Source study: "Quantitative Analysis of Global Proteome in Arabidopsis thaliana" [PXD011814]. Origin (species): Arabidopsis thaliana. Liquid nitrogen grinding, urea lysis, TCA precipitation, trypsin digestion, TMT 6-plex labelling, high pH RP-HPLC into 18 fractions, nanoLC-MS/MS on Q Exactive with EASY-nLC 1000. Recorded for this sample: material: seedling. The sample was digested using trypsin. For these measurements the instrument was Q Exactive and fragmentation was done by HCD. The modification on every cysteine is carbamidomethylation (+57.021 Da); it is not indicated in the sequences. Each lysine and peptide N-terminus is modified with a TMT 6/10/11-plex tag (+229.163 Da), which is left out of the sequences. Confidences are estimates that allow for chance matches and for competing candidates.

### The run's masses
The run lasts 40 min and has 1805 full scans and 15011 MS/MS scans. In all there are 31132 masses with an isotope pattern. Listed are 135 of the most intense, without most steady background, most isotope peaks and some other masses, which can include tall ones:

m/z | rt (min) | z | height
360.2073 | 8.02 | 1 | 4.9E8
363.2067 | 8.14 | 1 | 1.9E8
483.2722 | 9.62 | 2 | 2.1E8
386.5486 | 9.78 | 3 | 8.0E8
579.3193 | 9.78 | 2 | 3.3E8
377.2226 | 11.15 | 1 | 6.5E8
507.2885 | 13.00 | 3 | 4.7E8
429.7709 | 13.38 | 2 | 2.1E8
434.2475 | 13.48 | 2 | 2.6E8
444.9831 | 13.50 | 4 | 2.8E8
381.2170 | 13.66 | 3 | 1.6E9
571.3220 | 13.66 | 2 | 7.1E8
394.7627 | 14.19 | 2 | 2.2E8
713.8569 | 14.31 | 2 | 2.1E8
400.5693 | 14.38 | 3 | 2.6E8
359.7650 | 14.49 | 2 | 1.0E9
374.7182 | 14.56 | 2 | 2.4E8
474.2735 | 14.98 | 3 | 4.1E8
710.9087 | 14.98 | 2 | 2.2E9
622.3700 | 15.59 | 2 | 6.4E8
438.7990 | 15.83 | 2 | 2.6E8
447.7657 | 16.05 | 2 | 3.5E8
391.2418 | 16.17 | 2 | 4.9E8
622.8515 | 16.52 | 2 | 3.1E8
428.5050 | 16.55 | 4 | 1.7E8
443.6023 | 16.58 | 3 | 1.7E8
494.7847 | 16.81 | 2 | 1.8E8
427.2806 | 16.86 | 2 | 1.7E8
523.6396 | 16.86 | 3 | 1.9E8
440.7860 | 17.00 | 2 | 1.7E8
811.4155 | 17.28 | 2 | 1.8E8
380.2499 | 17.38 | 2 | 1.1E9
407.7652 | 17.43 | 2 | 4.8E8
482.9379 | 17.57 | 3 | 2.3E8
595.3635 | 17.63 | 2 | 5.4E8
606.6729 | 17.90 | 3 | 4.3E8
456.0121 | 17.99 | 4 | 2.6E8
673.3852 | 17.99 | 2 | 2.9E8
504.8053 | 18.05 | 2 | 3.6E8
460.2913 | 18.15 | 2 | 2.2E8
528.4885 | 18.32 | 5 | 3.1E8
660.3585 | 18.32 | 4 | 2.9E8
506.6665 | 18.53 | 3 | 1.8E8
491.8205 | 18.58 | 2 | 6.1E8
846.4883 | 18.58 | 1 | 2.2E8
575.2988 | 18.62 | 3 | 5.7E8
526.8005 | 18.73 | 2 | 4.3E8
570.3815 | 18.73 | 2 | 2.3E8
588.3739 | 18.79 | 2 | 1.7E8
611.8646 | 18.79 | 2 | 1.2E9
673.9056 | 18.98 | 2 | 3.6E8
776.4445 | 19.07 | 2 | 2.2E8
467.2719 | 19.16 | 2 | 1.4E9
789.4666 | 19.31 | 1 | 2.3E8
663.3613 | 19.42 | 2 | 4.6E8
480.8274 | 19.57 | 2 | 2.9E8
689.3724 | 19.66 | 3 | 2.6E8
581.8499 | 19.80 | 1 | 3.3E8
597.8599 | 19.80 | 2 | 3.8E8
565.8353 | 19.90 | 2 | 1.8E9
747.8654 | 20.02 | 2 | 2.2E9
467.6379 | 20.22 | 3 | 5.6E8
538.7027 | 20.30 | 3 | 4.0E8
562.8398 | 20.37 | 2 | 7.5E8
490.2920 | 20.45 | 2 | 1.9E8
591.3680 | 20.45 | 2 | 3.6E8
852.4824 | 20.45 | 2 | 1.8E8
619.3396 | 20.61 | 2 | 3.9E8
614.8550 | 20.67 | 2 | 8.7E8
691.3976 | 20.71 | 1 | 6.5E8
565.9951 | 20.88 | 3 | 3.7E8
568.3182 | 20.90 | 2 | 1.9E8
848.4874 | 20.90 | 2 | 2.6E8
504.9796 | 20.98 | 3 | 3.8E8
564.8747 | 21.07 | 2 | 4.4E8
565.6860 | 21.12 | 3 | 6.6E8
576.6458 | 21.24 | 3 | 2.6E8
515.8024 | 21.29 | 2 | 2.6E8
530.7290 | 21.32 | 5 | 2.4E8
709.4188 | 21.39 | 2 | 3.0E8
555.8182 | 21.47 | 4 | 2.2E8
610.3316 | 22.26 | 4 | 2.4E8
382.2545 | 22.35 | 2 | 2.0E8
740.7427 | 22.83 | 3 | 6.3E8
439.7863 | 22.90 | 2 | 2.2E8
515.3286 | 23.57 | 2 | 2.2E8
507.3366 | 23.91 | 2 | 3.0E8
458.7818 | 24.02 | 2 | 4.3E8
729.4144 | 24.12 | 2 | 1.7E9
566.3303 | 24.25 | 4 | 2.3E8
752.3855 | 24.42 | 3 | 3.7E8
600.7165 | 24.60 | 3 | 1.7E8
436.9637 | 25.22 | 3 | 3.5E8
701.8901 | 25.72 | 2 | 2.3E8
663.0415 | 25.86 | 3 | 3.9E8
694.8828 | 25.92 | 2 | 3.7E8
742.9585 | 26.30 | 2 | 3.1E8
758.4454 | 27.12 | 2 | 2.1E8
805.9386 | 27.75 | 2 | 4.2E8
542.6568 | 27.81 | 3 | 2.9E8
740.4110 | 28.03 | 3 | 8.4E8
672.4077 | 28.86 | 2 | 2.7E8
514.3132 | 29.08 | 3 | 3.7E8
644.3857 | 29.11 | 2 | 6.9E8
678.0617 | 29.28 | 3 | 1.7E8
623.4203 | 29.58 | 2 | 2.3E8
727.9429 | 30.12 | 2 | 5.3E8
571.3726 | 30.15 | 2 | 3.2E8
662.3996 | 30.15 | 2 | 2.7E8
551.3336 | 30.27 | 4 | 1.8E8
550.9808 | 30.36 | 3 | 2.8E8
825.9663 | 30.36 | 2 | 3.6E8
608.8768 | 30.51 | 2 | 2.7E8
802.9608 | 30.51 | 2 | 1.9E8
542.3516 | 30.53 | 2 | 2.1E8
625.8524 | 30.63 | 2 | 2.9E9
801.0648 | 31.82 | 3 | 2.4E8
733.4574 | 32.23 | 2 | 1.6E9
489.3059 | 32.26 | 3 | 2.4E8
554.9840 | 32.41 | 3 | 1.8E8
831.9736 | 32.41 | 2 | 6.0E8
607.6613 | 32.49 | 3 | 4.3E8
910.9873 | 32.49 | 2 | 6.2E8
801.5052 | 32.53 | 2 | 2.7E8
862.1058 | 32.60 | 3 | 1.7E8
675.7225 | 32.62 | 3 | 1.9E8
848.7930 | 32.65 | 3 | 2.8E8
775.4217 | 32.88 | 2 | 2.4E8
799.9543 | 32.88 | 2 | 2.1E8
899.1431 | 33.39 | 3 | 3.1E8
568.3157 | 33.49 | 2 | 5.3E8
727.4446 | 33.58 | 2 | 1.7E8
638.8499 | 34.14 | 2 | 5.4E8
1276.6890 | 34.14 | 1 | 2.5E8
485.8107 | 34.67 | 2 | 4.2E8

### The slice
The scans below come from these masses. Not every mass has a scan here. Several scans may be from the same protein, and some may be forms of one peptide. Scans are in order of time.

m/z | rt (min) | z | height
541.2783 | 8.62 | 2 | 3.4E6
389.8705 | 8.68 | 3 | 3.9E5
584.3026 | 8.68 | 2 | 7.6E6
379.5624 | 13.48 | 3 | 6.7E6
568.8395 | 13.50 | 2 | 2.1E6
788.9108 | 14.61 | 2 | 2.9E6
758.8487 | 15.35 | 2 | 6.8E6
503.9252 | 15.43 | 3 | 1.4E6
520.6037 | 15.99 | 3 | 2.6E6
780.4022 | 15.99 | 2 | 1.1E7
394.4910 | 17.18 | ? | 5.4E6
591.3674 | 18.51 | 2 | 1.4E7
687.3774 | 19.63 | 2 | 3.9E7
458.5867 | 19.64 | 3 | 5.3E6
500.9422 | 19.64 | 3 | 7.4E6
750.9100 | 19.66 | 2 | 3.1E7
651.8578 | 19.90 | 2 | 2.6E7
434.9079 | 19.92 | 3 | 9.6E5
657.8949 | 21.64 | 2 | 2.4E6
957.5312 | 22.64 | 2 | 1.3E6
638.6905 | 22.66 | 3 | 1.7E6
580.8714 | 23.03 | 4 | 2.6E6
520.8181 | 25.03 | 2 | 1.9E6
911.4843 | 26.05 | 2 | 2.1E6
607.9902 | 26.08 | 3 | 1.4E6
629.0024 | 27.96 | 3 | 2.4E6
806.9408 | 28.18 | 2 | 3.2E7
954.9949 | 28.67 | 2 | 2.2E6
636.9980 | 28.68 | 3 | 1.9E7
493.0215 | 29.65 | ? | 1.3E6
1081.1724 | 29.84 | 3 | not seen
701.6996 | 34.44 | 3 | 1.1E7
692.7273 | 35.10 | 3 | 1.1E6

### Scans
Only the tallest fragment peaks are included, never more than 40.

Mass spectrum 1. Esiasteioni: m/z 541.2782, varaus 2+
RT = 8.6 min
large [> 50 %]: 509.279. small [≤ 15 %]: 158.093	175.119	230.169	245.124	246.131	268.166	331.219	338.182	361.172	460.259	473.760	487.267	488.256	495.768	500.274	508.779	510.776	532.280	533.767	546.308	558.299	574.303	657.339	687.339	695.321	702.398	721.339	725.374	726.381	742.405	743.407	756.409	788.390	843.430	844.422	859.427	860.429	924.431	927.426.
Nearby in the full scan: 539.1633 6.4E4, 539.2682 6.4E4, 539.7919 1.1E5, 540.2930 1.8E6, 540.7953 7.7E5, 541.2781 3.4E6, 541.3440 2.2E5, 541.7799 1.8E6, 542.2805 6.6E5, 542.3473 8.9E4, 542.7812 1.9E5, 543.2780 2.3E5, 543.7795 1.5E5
Interpretation: TENM[Oxidation]VSR (0.90)
Protein: Cyanate hydratase (CYN, O22683)
Peaks accounted for: y_1 175.119 | b_1 331.219 | b_2 460.259 | b_3 574.303 | b_4 721.339 | y_1-NH3 158.093 | y_2-NH3 245.124 | y_5-CH4SO 558.299 | y_6-CH4SO 687.339 | b_4-CH4SO 657.339 | b_5-CH4SO 756.409 | a_3 546.308 | precursor-CH4SO++ 509.279 | whole tag 230.169

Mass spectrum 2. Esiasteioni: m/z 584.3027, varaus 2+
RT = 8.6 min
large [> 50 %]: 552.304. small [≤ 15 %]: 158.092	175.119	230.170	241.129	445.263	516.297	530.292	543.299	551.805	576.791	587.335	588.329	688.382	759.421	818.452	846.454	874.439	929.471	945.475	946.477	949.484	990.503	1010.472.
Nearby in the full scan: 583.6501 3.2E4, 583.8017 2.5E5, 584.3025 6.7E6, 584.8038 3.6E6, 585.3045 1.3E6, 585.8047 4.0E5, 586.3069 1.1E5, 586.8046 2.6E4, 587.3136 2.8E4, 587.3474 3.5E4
Interpretation: GSAAATASM[Oxidation]R (0.90)
Protein: Protein transport protein Sec61 subunit beta (At2g45070, P38389)
Peaks accounted for: y_1 175.119 | b_3 445.263 | b_4 516.297 | b_5 587.335 | b_6 688.382 | b_7 759.421 | b_8 846.454 | y_1-NH3 158.092 | a_8 818.452 | precursor-CH4SO++ 552.304 | whole tag 230.170

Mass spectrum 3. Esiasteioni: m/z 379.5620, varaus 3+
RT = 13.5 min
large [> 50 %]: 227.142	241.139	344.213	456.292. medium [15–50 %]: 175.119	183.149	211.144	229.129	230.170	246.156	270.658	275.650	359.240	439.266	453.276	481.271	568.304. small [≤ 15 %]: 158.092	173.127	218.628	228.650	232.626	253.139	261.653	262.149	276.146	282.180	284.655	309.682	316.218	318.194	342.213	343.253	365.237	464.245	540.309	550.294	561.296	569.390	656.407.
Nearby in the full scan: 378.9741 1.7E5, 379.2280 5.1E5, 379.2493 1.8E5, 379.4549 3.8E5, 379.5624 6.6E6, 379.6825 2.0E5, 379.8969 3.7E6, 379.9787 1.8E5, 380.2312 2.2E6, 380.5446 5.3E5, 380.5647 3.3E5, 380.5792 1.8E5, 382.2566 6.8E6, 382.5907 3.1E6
Interpretation: NHSLPLAR (0.99)
Protein: Nuclear transcription factor Y subunit C-9 (NFYC9, Q8L4B2) (or a close relative)
Peaks accounted for: y_1 175.119 | y_2 246.156 | y_3 359.240 | y_4 456.292 | y_4++ 228.650 | y_6 656.407 | b_1 344.213 | b_2 481.271 | b_2++ 241.139 | b_3 568.304 | b_3++ 284.655 | y_1-NH3 158.092 | y_2-NH3 229.129 | y_3-NH3 342.213 | y_4-NH3 439.266 | b_2-NH3 464.245 | b_2-NH3++ 232.626 | b_3-H2O 550.294 | b_3-H2O++ 275.650 | b_3-NH3++ 276.146 | a_1 316.218 | a_2 453.276 | a_3 540.309 | internal LP-CO 183.149 | internal LP 211.144 | internal PLA 282.180 | whole tag 230.170

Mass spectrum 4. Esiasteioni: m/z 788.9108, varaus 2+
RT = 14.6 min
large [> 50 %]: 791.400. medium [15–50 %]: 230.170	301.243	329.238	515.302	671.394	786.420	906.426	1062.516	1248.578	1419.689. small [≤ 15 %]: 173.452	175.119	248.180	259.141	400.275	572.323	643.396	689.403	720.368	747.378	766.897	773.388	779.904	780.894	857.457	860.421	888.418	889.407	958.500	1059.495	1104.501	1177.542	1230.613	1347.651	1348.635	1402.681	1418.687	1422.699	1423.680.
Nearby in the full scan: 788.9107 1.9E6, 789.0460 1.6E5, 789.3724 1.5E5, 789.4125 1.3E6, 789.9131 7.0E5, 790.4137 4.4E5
Interpretation: VADGVN[Deamidated]ATTGNATR (0.99)
Protein: Thylakoid lumenal 15 kDa protein 1, chloroplastic (At2g44920, O22160)
Peaks accounted for: y_1 175.119 | y_7 720.368 | y_8 791.400 | y_9 906.426 | y_11 1062.516 | y_12 1177.542 | y_13 1248.578 | b_1 329.238 | b_2 400.275 | b_3 515.302 | b_4 572.323 | b_5 671.394 | b_6 786.420 | b_7 857.457 | b_8 958.500 | b_11 1230.613 | y_2-NH3 259.141 | y_8-H2O 773.388 | y_9-H2O 888.418 | y_9-NH3 889.407 | a_1 301.243 | a_5 643.396 | precursor-H2O++ 779.904 | whole tag 230.170

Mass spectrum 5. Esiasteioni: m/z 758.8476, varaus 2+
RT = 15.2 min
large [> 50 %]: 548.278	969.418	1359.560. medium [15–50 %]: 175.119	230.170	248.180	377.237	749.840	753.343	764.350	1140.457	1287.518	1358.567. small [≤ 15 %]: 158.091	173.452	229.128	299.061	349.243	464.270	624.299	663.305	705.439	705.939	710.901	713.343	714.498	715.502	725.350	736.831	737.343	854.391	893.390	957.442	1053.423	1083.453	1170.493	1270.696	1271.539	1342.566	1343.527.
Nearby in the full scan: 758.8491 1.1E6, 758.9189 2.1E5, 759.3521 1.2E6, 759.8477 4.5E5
Interpretation: FSCETN[Deamidated]GGSTAR (0.99)
Protein: Acid beta-fructofuranosidase 3, vacuolar (BFRUCT3, Q43348)
Peaks accounted for: y_1 175.119 | y_6 548.278 | y_7 663.305 | y_8 764.350 | y_9 893.390 | y_10 1053.423 | y_11 1140.457 | b_1 377.237 | b_2 464.270 | b_3 624.299 | b_4 753.343 | b_5 854.391 | b_6 969.418 | b_8 1083.453 | b_9 1170.493 | b_10 1271.539 | b_11 1342.566 | y_1-NH3 158.091 | y_2-NH3 229.128 | a_1 349.243 | a_4 725.350 | precursor-H2O++ 749.840 | whole tag 230.170

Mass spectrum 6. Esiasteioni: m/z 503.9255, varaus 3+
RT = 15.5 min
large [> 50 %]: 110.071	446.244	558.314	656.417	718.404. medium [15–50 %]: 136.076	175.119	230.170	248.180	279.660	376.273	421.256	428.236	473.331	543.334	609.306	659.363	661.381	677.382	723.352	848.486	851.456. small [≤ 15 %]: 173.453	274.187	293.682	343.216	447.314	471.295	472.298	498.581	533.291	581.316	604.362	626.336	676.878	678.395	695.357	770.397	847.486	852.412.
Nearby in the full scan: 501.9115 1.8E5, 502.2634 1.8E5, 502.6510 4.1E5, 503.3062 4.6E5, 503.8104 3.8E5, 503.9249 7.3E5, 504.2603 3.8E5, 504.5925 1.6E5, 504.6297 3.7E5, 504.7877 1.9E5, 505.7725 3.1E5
Interpretation: TDYNQTHFVR (0.99)
Protein: Magnesium-protoporphyrin IX monomethyl ester [oxidative] cyclase, chloroplastic (CRD1, Q9M591)
Peaks accounted for: y_1 175.119 | y_2 274.187 | y_3 421.256 | y_4 558.314 | y_4++ 279.660 | y_5 659.363 | b_2 446.244 | b_3 609.306 | b_4 723.352 | y_6-NH3 770.397 | b_2-H2O 428.236 | a_3 581.316 | a_4 695.357 | imm(H) 110.071 | imm(Y) 136.076 | whole tag 230.170

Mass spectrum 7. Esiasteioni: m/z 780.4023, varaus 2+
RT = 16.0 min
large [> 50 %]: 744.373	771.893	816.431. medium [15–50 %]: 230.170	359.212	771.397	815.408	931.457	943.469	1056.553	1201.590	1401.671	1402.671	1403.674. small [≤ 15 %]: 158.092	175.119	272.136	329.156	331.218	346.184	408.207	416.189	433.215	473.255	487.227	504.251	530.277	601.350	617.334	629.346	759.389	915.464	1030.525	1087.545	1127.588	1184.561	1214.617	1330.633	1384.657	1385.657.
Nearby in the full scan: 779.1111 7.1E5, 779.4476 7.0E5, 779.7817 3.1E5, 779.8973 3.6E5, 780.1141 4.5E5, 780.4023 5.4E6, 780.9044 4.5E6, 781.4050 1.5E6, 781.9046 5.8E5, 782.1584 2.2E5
Interpretation: ENGVDAQIASGGGR (0.99)
Protein: 2,3-bisphosphoglycerate-independent phosphoglycerate mutase 1 (PGM1, O04499)
Peaks accounted for: y_1 175.119 | y_4 346.184 | y_5 433.215 | y_6 504.251 | y_7 617.334 | y_9 816.431 | y_10 931.457 | y_11 1030.525 | y_12 1087.545 | y_13 1201.590 | b_1 359.212 | b_2 473.255 | b_3 530.277 | b_4 629.346 | b_5 744.373 | b_6 815.408 | b_7 943.469 | b_8 1056.553 | b_9 1127.588 | b_10 1214.617 | y_1-NH3 158.092 | y_3-NH3 272.136 | y_4-NH3 329.156 | y_5-NH3 416.189 | y_6-NH3 487.227 | y_13-NH3 1184.561 | a_1 331.218 | a_4 601.350 | precursor-H2O++ 771.397 | precursor-NH3++ 771.893 | whole tag 230.170

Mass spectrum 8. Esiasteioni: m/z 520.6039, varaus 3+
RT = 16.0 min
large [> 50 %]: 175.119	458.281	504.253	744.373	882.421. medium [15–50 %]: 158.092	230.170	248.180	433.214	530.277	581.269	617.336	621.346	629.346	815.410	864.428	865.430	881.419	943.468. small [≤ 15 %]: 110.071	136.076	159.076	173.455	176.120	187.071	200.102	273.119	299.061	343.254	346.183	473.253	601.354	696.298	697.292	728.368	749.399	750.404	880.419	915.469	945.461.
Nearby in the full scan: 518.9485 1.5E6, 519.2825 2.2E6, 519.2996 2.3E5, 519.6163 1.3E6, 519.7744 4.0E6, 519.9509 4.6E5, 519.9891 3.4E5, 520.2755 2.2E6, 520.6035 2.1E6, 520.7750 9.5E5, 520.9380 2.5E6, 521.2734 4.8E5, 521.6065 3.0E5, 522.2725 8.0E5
The same neutral mass as scan 7, in a different charge state and at about the same time. Recurring here: that scan's b_5, b_6, b_7, y_1, y_4, y_5, y_6 and y_7.
Interpretation: ENGVDAQIASGGGR (0.99)
Protein: 2,3-bisphosphoglycerate-independent phosphoglycerate mutase 1 (PGM1, O04499)
Peaks accounted for: y_1 175.119 | y_4 346.183 | y_5 433.214 | y_6 504.253 | y_7 617.336 | b_2 473.253 | b_3 530.277 | b_4 629.346 | b_5 744.373 | b_6 815.410 | b_7 943.468 | y_1-NH3 158.092 | y_8-NH3 728.368 | a_4 601.354 | a_7 915.469 | internal AS 159.076 | internal DA 187.071 | internal AQ 200.102 | internal ASGG 273.119 | whole tag 230.170 | y_1 13C 176.120

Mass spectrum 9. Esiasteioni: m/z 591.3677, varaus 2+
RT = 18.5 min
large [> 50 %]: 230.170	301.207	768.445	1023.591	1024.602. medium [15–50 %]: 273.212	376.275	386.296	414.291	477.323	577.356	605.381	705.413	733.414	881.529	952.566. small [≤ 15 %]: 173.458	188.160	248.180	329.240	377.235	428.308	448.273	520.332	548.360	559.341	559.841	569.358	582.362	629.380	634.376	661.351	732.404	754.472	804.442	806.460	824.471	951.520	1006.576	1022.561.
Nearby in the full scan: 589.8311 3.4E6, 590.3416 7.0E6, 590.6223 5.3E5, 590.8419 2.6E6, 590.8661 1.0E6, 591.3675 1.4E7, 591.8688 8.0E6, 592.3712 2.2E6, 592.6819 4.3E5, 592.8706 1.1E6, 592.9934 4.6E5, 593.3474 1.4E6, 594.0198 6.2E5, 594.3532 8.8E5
Interpretation: AIYGATK (0.99)
Protein: Acid beta-fructofuranosidase 3, vacuolar (BFRUCT3, Q43348)
Peaks accounted for: y_1 376.275 | y_2 477.323 | y_3 548.360 | y_4 605.381 | y_5 768.445 | y_6 881.529 | b_1 301.207 | b_2 414.291 | b_3 577.356 | b_4 634.376 | b_5 705.413 | b_6 806.460 | b_3-H2O 559.341 | a_1 273.212 | a_2 386.296 | precursor-H2O++ 582.362 | whole tag 230.170

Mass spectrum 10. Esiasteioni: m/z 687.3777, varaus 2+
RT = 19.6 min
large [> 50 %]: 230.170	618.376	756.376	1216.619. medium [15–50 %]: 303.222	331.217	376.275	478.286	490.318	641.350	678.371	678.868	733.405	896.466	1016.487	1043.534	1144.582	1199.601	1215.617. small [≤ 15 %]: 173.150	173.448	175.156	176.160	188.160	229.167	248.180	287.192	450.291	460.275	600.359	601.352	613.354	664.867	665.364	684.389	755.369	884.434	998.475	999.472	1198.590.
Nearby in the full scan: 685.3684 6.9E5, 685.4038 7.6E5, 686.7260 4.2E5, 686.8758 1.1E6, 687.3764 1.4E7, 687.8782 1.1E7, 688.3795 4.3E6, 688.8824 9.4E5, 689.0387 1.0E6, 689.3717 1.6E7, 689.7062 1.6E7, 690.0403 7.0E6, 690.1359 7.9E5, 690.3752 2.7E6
Interpretation: TFYDQNK (0.99)
Protein: Acid beta-fructofuranosidase 3, vacuolar (BFRUCT3, Q43348)
Peaks accounted for: y_1 376.275 | y_2 490.318 | y_3 618.376 | y_4 733.405 | y_5 896.466 | y_6 1043.534 | b_1 331.217 | b_2 478.286 | b_3 641.350 | b_4 756.376 | b_5 884.434 | b_6 998.475 | y_3-NH3 601.352 | b_2-H2O 460.275 | a_1 303.222 | a_2 450.291 | a_3 613.354 | precursor-H2O++ 678.371 | precursor-NH3++ 678.868 | whole tag 230.170 | b_6 13C 999.472

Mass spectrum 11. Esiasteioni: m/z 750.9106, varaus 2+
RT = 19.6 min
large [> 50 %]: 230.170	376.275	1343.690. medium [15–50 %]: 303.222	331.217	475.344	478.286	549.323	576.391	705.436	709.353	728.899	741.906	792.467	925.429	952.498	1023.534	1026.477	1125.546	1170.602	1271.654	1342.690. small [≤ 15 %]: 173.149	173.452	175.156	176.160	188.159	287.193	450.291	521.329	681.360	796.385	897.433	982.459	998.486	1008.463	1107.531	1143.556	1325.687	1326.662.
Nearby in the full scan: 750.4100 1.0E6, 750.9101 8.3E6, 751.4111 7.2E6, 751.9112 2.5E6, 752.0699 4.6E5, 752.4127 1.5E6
Interpretation: TFACSETVK (0.99)
Protein: 2,3-bisphosphoglycerate-independent phosphoglycerate mutase 1 (PGM1, O04499) (or a close relative)
Peaks accounted for: y_1 376.275 | y_2 475.344 | y_3 576.391 | y_4 705.436 | y_5 792.467 | y_6 952.498 | y_7 1023.534 | y_8 1170.602 | b_1 331.217 | b_2 478.286 | b_3 549.323 | b_4 709.353 | b_5 796.385 | b_6 925.429 | b_7 1026.477 | b_8 1125.546 | b_7-H2O 1008.463 | b_8-H2O 1107.531 | a_1 303.222 | a_2 450.291 | a_3 521.329 | a_4 681.360 | a_6 897.433 | a_7 998.486 | precursor-H2O++ 741.906 | whole tag 230.170

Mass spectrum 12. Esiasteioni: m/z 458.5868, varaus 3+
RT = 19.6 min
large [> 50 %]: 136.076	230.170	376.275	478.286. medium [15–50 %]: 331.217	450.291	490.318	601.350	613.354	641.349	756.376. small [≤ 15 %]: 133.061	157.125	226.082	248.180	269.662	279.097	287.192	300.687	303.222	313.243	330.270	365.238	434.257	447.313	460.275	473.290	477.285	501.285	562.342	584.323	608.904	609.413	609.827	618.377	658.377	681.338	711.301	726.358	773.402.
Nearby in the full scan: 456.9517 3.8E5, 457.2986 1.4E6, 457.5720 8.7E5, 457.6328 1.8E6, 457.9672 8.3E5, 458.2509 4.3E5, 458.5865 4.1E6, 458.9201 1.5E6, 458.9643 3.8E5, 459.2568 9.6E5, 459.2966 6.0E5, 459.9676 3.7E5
The same neutral mass as scan 10, in a different charge state and at about the same time. Recurring here: that scan's b_1, b_2, b_3, b_4, y_1, y_2 and y_3.
Interpretation: TFYDQNK (0.99)
Protein: Acid beta-fructofuranosidase 3, vacuolar (BFRUCT3, Q43348)
Peaks accounted for: y_1 376.275 | y_2 490.318 | y_3 618.377 | b_1 331.217 | b_2 478.286 | b_3 641.349 | b_4 756.376 | y_2-NH3 473.290 | y_3-NH3 601.350 | b_2-H2O 460.275 | a_1 303.222 | a_2 450.291 | a_3 613.354 | internal YD 279.097 | imm(Y) 136.076 | whole tag 230.170

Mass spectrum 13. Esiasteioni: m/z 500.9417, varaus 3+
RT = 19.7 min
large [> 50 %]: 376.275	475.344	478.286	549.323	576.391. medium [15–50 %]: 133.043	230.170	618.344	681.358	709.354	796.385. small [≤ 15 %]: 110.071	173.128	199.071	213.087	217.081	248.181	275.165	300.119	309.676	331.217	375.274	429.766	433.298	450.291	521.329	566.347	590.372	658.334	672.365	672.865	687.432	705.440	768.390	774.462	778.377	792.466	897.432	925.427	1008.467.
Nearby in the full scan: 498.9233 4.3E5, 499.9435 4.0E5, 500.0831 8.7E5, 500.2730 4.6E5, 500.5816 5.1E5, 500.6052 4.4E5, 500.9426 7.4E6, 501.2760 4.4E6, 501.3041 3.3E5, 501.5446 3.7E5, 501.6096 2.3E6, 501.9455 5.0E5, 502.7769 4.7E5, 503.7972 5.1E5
The same neutral mass as scan 11, in a different charge state and at about the same time. The peaks in common include that scan's b_4, b_5, b_6, y_1, y_2, y_3, y_4 and y_5.
Interpretation: TFACSETVK (0.99)
Protein: 2,3-bisphosphoglycerate-independent phosphoglycerate mutase 1 (PGM1, O04499) (or a close relative)
Peaks accounted for: y_1 376.275 | y_2 475.344 | y_3 576.391 | y_4 705.440 | y_5 792.466 | b_1 331.217 | b_2 478.286 | b_3 549.323 | b_4 709.354 | b_5 796.385 | b_6 925.427 | y_5-H2O 774.462 | b_5-H2O 778.377 | b_7-H2O 1008.467 | a_2 450.291 | a_3 521.329 | a_4 681.358 | a_5 768.390 | a_6 897.432 | internal SE-H2O 199.071 | internal SE 217.081 | imm(C(cam)) 133.043 | whole tag 230.170

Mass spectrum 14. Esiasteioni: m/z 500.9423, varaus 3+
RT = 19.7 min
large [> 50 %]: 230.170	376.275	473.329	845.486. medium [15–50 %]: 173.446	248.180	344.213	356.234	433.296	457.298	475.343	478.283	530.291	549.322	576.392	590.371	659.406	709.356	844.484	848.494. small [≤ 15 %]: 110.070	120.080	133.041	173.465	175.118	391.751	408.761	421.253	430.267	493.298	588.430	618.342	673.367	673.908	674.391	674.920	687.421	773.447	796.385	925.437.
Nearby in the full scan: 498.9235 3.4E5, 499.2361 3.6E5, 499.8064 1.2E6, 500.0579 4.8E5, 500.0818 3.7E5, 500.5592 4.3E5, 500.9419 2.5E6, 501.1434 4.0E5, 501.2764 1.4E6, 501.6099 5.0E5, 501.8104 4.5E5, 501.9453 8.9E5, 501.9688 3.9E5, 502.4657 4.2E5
The same neutral mass as scan 11, in a different charge state and at about the same time. Recurring here: scan 11's b_2, b_3, b_4, b_5, b_6, y_1, y_2 and y_3.
Interpretation: TFACSETVK (0.99)
Protein: 2,3-bisphosphoglycerate-independent phosphoglycerate mutase 1 (PGM1, O04499) (or a close relative)
Peaks accounted for: y_1 376.275 | y_2 475.343 | y_3 576.392 | b_2 478.283 | b_3 549.322 | b_4 709.356 | b_5 796.385 | b_6 925.437 | y_4-H2O 687.421 | y_4-H2O++ 344.213 | imm(F) 120.080 | imm(C(cam)) 133.041 | whole tag 230.170

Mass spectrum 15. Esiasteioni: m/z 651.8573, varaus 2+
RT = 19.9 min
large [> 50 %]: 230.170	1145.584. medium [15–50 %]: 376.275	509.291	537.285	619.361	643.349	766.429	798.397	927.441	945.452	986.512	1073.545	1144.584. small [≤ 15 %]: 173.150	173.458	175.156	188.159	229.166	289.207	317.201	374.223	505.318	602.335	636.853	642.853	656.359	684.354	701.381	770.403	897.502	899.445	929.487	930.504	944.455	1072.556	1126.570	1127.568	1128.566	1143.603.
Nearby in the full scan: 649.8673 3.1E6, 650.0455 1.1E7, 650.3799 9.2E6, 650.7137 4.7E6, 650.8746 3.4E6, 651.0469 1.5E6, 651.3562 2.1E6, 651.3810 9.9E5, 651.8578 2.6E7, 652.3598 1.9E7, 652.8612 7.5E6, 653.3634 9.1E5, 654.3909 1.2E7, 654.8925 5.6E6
Interpretation: SGYFNEK (0.99)
Protein: 2,3-bisphosphoglycerate-independent phosphoglycerate mutase 1 (PGM1, O04499) (or a close relative)
Peaks accounted for: y_1 376.275 | y_2 505.318 | y_3 619.361 | y_4 766.429 | y_5 929.487 | y_6 986.512 | b_1 317.201 | b_2 374.223 | b_3 537.285 | b_4 684.354 | b_5 798.397 | b_6 927.441 | y_3-NH3 602.335 | a_1 289.207 | a_3 509.291 | a_4 656.359 | a_5 770.403 | a_6 899.445 | precursor-H2O++ 642.853 | precursor-NH3++ 643.349 | whole tag 230.170

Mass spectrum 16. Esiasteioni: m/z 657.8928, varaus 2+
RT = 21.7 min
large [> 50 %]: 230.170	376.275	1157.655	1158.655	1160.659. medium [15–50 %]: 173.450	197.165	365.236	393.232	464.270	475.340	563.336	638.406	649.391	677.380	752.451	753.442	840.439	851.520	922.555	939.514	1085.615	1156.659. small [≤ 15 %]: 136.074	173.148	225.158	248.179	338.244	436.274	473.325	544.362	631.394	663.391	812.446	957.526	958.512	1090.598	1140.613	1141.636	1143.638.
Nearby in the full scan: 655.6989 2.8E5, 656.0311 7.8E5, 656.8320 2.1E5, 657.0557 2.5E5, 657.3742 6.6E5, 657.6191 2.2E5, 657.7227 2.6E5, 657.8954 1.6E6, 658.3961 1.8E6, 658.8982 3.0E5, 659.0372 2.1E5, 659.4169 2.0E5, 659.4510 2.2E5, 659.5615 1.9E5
Interpretation: YAVNYVK (0.99)
Protein: Probable beta-D-xylosidase 5 (BXL5, Q9LJN4)
Peaks accounted for: y_1 376.275 | y_2 475.340 | y_3 638.406 | y_4 752.451 | y_5 851.520 | y_6 922.555 | b_1 393.232 | b_2 464.270 | b_3 563.336 | b_4 677.380 | b_5 840.439 | b_6 939.514 | a_1 365.236 | a_2 436.274 | a_5 812.446 | imm(Y) 136.074 | whole tag 230.170

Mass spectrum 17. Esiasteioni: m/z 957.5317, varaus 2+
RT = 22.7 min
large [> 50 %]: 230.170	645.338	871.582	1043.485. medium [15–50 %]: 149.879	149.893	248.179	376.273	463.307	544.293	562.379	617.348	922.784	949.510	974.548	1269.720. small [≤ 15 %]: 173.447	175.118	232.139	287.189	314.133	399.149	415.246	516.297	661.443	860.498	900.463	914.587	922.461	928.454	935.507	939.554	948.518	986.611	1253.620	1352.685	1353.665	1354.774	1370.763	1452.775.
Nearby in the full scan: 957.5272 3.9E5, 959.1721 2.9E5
Interpretation: GQETPGEDPLVVSK (0.99)
Protein: Probable beta-D-xylosidase 5 (BXL5, Q9LJN4)
Peaks accounted for: y_1 376.273 | y_2 463.307 | y_3 562.379 | y_4 661.443 | y_6 871.582 | y_7 986.611 | y_10 1269.720 | y_11 1370.763 | b_1 287.189 | b_2 415.246 | b_3 544.293 | b_4 645.338 | b_7 928.454 | b_8 1043.485 | b_10 1253.620 | b_11 1352.685 | a_3 516.297 | a_4 617.348 | a_7 900.463 | precursor-H2O++ 948.518 | internal PGED 399.149 | whole tag 230.170

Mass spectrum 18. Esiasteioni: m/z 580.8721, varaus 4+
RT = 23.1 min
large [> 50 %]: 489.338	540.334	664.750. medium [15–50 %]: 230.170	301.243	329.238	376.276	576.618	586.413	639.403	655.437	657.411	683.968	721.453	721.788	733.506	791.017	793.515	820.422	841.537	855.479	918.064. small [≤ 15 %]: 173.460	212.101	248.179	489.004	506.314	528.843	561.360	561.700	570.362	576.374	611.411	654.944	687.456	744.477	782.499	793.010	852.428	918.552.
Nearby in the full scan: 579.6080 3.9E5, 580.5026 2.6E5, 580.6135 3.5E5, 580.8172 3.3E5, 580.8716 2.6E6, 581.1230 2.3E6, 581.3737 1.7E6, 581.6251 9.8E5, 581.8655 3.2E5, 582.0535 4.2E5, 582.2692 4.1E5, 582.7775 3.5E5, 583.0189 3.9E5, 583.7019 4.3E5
Interpretation: VPNVTDVGLKPRPIK (0.99)
Protein: Peroxisomal fatty acid beta-oxidation multifunctional protein AIM1 (AIM1, Q9ZPI6)
Peaks accounted for: y_1 376.276 | y_3 586.413 | y_4+++ 248.179 | y_8++ 683.968 | y_9++ 733.506 | y_9+++ 489.338 | y_10++ 791.017 | y_11++ 841.537 | y_11+++ 561.360 | y_14+++ 664.750 | b_1 329.238 | b_3 540.334 | b_4 639.403 | b_6 855.479 | y_10-NH3++ 782.499 | a_1 301.243 | a_4 611.411 | precursor-H2O++++ 576.374 | precursor-NH3++++ 576.618 | internal PN 212.101 | whole tag 230.170

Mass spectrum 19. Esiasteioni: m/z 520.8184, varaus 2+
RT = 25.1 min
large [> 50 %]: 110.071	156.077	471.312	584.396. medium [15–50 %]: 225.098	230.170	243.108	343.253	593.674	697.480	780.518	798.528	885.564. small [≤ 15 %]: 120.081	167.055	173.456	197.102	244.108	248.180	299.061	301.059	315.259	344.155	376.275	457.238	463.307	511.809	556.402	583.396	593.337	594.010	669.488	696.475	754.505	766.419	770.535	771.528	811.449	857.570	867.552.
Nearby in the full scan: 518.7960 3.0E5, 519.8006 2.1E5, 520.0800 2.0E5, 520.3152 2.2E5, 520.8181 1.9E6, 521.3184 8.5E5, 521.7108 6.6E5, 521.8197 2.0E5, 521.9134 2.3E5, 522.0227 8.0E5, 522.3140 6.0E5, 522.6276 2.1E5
Interpretation: LQILTSH (0.99)
Protein: 2,3-bisphosphoglycerate-independent phosphoglycerate mutase 1 (PGM1, O04499) (or a close relative)
Peaks accounted for: y_1 156.077 | y_2 243.108 | y_3 344.155 | y_4 457.238 | b_1 343.253 | b_2 471.312 | b_3 584.396 | b_4 697.480 | b_5 798.528 | b_6 885.564 | y_2-H2O 225.098 | b_5-H2O 780.518 | b_6-H2O 867.552 | a_1 315.259 | a_3 556.402 | a_4 669.488 | a_5 770.535 | a_6 857.570 | precursor-H2O++ 511.809 | imm(H) 110.071 | whole tag 230.170

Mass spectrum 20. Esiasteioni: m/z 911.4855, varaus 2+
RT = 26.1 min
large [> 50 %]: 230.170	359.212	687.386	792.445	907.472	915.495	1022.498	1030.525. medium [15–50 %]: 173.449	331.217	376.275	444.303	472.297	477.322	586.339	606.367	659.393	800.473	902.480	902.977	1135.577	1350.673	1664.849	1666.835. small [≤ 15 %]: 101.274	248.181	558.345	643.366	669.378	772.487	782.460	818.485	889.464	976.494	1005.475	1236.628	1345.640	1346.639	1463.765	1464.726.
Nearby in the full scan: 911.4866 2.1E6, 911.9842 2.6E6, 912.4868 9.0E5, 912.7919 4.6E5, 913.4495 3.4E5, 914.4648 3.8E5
Interpretation: EINTLN[Deamidated]DWETK (0.99)
Protein: Probable steroid-binding protein 3 (MP3, Q9SK39)
Peaks accounted for: y_1 376.275 | y_2 477.322 | y_3 606.367 | y_4 792.445 | y_5 907.472 | y_6 1022.498 | y_7 1135.577 | y_8 1236.628 | y_9 1350.673 | y_10 1463.765 | b_1 359.212 | b_2 472.297 | b_3 586.339 | b_4 687.386 | b_5 800.473 | b_6 915.495 | b_7 1030.525 | b_9 1345.640 | y_5-H2O 889.464 | y_6-NH3 1005.475 | b_4-H2O 669.378 | b_5-H2O 782.460 | a_1 331.217 | a_2 444.303 | a_3 558.345 | a_4 659.393 | precursor-H2O++ 902.480 | precursor-NH3++ 902.977 | whole tag 230.170 | b_9 13C 1346.639

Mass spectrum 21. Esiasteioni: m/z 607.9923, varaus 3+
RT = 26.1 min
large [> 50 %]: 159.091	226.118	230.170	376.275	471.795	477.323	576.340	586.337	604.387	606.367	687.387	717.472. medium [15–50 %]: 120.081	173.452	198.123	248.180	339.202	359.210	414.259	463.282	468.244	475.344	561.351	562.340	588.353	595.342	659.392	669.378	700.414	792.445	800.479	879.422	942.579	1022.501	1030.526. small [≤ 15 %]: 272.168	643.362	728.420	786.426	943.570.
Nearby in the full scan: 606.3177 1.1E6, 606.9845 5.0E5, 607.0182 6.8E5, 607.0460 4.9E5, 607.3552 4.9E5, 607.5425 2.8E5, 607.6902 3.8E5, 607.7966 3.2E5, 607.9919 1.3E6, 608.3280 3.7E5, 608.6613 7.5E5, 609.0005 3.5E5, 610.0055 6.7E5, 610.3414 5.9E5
Same neutral mass as scan 20, at another charge and at about the same time. Shared peaks include that scan's b_4, b_5, b_7, y_1, y_2, y_3, y_4 and y_6.
Interpretation: EINTLN[Deamidated]DWETK (0.98)
Protein: Probable steroid-binding protein 3 (MP3, Q9SK39)
Peaks accounted for: y_1 376.275 | y_2 477.323 | y_3 606.367 | y_4 792.445 | y_6 1022.501 | b_1 359.210 | b_3 586.337 | b_4 687.387 | b_5 800.479 | b_7 1030.526 | y_3-H2O 588.353 | b_4-H2O 669.378 | a_4 659.392 | imm(W) 159.091 | whole tag 230.170

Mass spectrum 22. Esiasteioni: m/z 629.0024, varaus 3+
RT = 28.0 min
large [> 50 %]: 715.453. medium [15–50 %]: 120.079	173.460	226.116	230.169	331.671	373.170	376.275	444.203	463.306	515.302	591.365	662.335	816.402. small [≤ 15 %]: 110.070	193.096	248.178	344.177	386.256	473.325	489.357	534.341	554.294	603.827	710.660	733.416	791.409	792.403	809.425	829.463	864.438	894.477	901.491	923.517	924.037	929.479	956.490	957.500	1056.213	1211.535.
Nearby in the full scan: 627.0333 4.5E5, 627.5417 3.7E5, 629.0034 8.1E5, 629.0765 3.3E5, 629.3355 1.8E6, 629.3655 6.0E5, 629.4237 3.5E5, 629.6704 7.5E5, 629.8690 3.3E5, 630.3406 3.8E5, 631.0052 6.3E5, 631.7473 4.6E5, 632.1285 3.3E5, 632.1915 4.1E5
Interpretation: unidentified

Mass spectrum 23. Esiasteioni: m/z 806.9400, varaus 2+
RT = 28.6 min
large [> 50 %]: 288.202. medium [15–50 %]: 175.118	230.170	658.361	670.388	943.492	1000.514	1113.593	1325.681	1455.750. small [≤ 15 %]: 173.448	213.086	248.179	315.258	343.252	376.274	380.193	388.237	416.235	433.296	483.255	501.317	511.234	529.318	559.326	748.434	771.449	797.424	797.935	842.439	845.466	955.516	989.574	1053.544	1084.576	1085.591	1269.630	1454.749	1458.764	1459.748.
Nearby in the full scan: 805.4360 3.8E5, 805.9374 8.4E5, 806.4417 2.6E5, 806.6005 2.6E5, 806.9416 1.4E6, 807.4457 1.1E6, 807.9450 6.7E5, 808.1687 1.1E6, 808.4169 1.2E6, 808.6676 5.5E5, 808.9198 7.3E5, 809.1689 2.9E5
Interpretation: GEIEIGDGLPDIR (0.99)
Protein: Cycloartenol-C-24-methyltransferase (SMT1, Q9LM02)
Peaks accounted for: y_1 175.118 | y_2 288.202 | y_6 670.388 | y_8 842.439 | y_9 955.516 | y_10 1084.576 | b_2 416.235 | b_3 529.318 | b_4 658.361 | b_5 771.449 | b_7 943.492 | b_8 1000.514 | b_9 1113.593 | b_11 1325.681 | y_4-NH3 483.255 | a_2 388.237 | a_3 501.317 | precursor-H2O++ 797.935 | internal PD 213.086 | whole tag 230.170

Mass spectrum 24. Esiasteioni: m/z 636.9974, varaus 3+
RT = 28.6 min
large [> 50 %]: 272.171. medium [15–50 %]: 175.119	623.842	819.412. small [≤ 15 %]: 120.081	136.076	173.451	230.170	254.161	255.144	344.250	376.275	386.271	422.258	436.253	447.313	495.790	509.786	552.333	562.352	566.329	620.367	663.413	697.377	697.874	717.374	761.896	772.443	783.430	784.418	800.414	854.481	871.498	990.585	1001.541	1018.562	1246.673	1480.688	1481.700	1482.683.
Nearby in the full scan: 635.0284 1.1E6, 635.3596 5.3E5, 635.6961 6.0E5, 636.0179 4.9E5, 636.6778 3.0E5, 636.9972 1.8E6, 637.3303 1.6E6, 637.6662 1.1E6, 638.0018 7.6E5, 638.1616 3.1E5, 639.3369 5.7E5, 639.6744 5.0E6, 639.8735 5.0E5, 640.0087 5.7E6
Interpretation: RPPGYAFLDFEDPR (0.99)
Protein: Serine/arginine-rich splicing factor RSZ22 (RSZ22, O81126)
Peaks accounted for: y_1 175.119 | y_2 272.171 | b_1 386.271 | b_6 871.498 | b_6++ 436.253 | b_7 1018.562 | b_7++ 509.786 | b_8++ 566.329 | b_9 1246.673 | b_9++ 623.842 | b_10++ 697.377 | b_11++ 761.896 | b_12++ 819.412 | y_2-H2O 254.161 | y_2-NH3 255.144 | b_4-NH3 620.367 | b_5-NH3 783.430 | b_7-NH3 1001.541 | imm(F) 120.081 | imm(Y) 136.076 | whole tag 230.170 | b_10++ 13C 697.874

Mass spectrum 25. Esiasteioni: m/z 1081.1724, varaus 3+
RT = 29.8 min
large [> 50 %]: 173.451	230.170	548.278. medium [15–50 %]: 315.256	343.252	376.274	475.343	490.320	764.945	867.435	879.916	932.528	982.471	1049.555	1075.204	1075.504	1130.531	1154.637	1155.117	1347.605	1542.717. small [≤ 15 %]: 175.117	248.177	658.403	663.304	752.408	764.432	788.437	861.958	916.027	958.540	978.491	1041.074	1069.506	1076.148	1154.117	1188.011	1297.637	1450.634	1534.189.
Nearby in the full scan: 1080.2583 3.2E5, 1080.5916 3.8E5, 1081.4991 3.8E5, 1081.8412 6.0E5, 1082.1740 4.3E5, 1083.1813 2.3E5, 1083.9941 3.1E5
Against scan 5, this peptide measures about 1724.81 Da heavier. The peaks in common include that scan's y_1, y_6 and y_7.
Interpretation: LFFDDDSVEADNKFSCETN[Deamidated]GGSTAR (0.90)
Protein: Acid beta-fructofuranosidase 3, vacuolar (BFRUCT3, Q43348)
Peaks accounted for: y_1 175.117 | y_6 548.278 | y_7 663.304 | y_14++ 879.916 | y_19++ 1130.531 | y_20++ 1188.011 | b_1 343.252 | b_2 490.320 | b_4 752.408 | b_5 867.435 | b_6 982.471 | b_7 1069.506 | b_9 1297.637 | b_19++ 1347.605 | b_24++ 1534.189 | a_1 315.256 | precursor-NH3+++ 1075.504 | whole tag 230.170

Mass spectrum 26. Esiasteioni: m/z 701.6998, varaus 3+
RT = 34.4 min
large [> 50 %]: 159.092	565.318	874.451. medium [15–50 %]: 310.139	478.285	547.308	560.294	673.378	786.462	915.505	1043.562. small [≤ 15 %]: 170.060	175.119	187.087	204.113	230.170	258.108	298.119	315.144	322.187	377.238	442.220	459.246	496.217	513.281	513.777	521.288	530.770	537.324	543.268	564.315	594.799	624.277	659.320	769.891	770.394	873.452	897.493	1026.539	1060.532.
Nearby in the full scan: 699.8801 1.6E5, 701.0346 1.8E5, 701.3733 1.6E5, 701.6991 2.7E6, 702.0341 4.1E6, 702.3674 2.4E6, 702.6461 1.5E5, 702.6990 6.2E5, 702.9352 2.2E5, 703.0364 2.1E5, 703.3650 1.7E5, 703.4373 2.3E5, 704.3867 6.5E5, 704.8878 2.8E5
Interpretation: FTSPPDWQEILTHFR (0.99)
Protein: ABC transporter E family member 2 (ABCE2, Q8LPJ4)
Peaks accounted for: y_1 175.119 | y_2 322.187 | y_3 459.246 | y_4 560.294 | y_5 673.378 | y_6 786.462 | y_7 915.505 | y_8 1043.562 | y_12++ 769.891 | b_1 377.238 | b_2 478.285 | b_3 565.318 | b_6 874.451 | b_7 1060.532 | y_3-NH3 442.220 | y_4-NH3 543.268 | y_7-H2O 897.493 | y_8-NH3 1026.539 | y_8-H2O++ 513.281 | y_8-NH3++ 513.777 | b_3-H2O 547.308 | a_3 537.324 | internal QE 258.108 | internal PPD 310.139 | internal WQ 315.144 | internal PPDW 496.217 | internal PPDWQ 624.277 | imm(W) 159.092 | whole tag 230.170 | y_12++ 13C 770.394

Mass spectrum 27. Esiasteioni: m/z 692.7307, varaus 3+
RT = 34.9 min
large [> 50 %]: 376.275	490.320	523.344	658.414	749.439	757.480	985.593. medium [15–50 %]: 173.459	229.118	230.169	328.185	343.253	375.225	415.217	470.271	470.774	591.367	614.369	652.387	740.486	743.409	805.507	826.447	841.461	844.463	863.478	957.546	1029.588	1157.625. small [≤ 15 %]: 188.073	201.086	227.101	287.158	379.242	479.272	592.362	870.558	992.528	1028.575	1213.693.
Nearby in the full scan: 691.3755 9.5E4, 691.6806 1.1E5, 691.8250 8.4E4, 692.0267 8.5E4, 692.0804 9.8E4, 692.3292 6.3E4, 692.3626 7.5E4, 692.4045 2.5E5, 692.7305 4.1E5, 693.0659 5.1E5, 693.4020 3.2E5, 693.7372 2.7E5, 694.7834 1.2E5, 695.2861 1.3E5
Interpretation: IFPAVLDVENPEFK (0.99)
Protein: Magnesium-protoporphyrin IX monomethyl ester [oxidative] cyclase, chloroplastic (CRD1, Q9M591)
Peaks accounted for: y_1 376.275 | y_2 523.344 | y_3 652.387 | y_4 749.439 | y_4++ 375.225 | y_5 863.478 | y_6 992.528 | b_1 343.253 | b_2 490.320 | b_4 658.414 | b_5 757.480 | b_6 870.558 | b_7 985.593 | b_9 1213.693 | internal PE 227.101 | internal LD 229.118 | internal VLD 328.185 | whole tag 230.169

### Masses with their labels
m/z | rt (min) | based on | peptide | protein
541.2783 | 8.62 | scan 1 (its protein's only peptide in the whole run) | TENM[Oxidation]VSR | CYN (rests on one peptide)
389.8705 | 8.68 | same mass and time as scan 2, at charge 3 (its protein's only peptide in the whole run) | GSAAATASM[Oxidation]R | At2g45070 (rests on one peptide)
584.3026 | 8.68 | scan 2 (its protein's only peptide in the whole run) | GSAAATASM[Oxidation]R | At2g45070 (rests on one peptide)
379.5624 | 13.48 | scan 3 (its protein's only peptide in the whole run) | NHSLPLAR | NFYC9 (or a close relative) (rests on one peptide)
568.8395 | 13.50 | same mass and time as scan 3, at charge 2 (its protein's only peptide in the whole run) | NHSLPLAR | NFYC9 (or a close relative) (rests on one peptide)
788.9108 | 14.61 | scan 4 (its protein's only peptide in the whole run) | VADGVN[Deamidated]ATTGNATR | At2g44920 (rests on one peptide)
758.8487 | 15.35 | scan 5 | FSCETN[Deamidated]GGSTAR | BFRUCT3
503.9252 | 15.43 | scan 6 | TDYNQTHFVR | CRD1
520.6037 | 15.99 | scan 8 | ENGVDAQIASGGGR | PGM1
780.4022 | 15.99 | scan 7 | ENGVDAQIASGGGR | PGM1
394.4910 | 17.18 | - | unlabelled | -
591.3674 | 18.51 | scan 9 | AIYGATK | BFRUCT3
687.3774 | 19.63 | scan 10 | TFYDQNK | BFRUCT3
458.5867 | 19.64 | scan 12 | TFYDQNK | BFRUCT3
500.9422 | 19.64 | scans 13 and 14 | TFACSETVK | PGM1 (or a close relative)
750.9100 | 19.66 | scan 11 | TFACSETVK | PGM1 (or a close relative)
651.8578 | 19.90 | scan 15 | SGYFNEK | PGM1 (or a close relative)
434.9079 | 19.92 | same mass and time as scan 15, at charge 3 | SGYFNEK | PGM1 (or a close relative)
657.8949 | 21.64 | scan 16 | YAVNYVK | BXL5
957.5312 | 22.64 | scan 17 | GQETPGEDPLVVSK | BXL5
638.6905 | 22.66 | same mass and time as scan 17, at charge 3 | GQETPGEDPLVVSK | BXL5
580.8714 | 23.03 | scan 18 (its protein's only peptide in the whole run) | VPNVTDVGLKPRPIK | AIM1 (rests on one peptide)
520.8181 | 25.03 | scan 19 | LQILTSH | PGM1 (or a close relative)
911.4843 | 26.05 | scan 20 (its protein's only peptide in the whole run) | EINTLN[Deamidated]DWETK | MP3 (rests on one peptide)
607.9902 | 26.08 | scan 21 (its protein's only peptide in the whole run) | EINTLN[Deamidated]DWETK | MP3 (rests on one peptide)
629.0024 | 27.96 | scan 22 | unlabelled | -
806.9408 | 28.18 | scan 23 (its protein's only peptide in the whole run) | GEIEIGDGLPDIR | SMT1 (rests on one peptide)
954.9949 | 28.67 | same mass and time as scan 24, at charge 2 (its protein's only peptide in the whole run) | RPPGYAFLDFEDPR | RSZ22 (rests on one peptide)
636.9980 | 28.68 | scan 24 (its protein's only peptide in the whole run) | RPPGYAFLDFEDPR | RSZ22 (rests on one peptide)
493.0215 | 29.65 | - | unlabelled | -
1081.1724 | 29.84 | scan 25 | LFFDDDSVEADNKFSCETN[Deamidated]GGSTAR | BFRUCT3
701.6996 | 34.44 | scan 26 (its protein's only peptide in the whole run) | FTSPPDWQEILTHFR | ABCE2 (rests on one peptide)
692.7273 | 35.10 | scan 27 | IFPAVLDVENPEFK | CRD1

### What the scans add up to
- Scans 5, 9, 10, 12 and 25: 4 peptides of Acid beta-fructofuranosidase 3, vacuolar (BFRUCT3, Q43348). These scans cover residues 377-383, 479-503 and 602-608 of its 648 residues.
- Scans 6 and 27: 2 peptides of Magnesium-protoporphyrin IX monomethyl ester [oxidative] cyclase, chloroplastic (CRD1, Q9M591). These scans cover residues 104-113 and 330-343 of its 409 residues.
- Scans 7, 8, 11, 13, 14, 15 and 19: 4 peptides of 2,3-bisphosphoglycerate-independent phosphoglycerate mutase 1 (PGM1, O04499). These scans cover residues 192-205, 352-360, 373-379 and 494-500 of its 557 residues. 3 of the peptides could also come from a close relative.
- Scans 16 and 17: 2 peptides of Probable beta-D-xylosidase 5 (BXL5, Q9LJN4). These scans cover residues 167-187 of its 781 residues.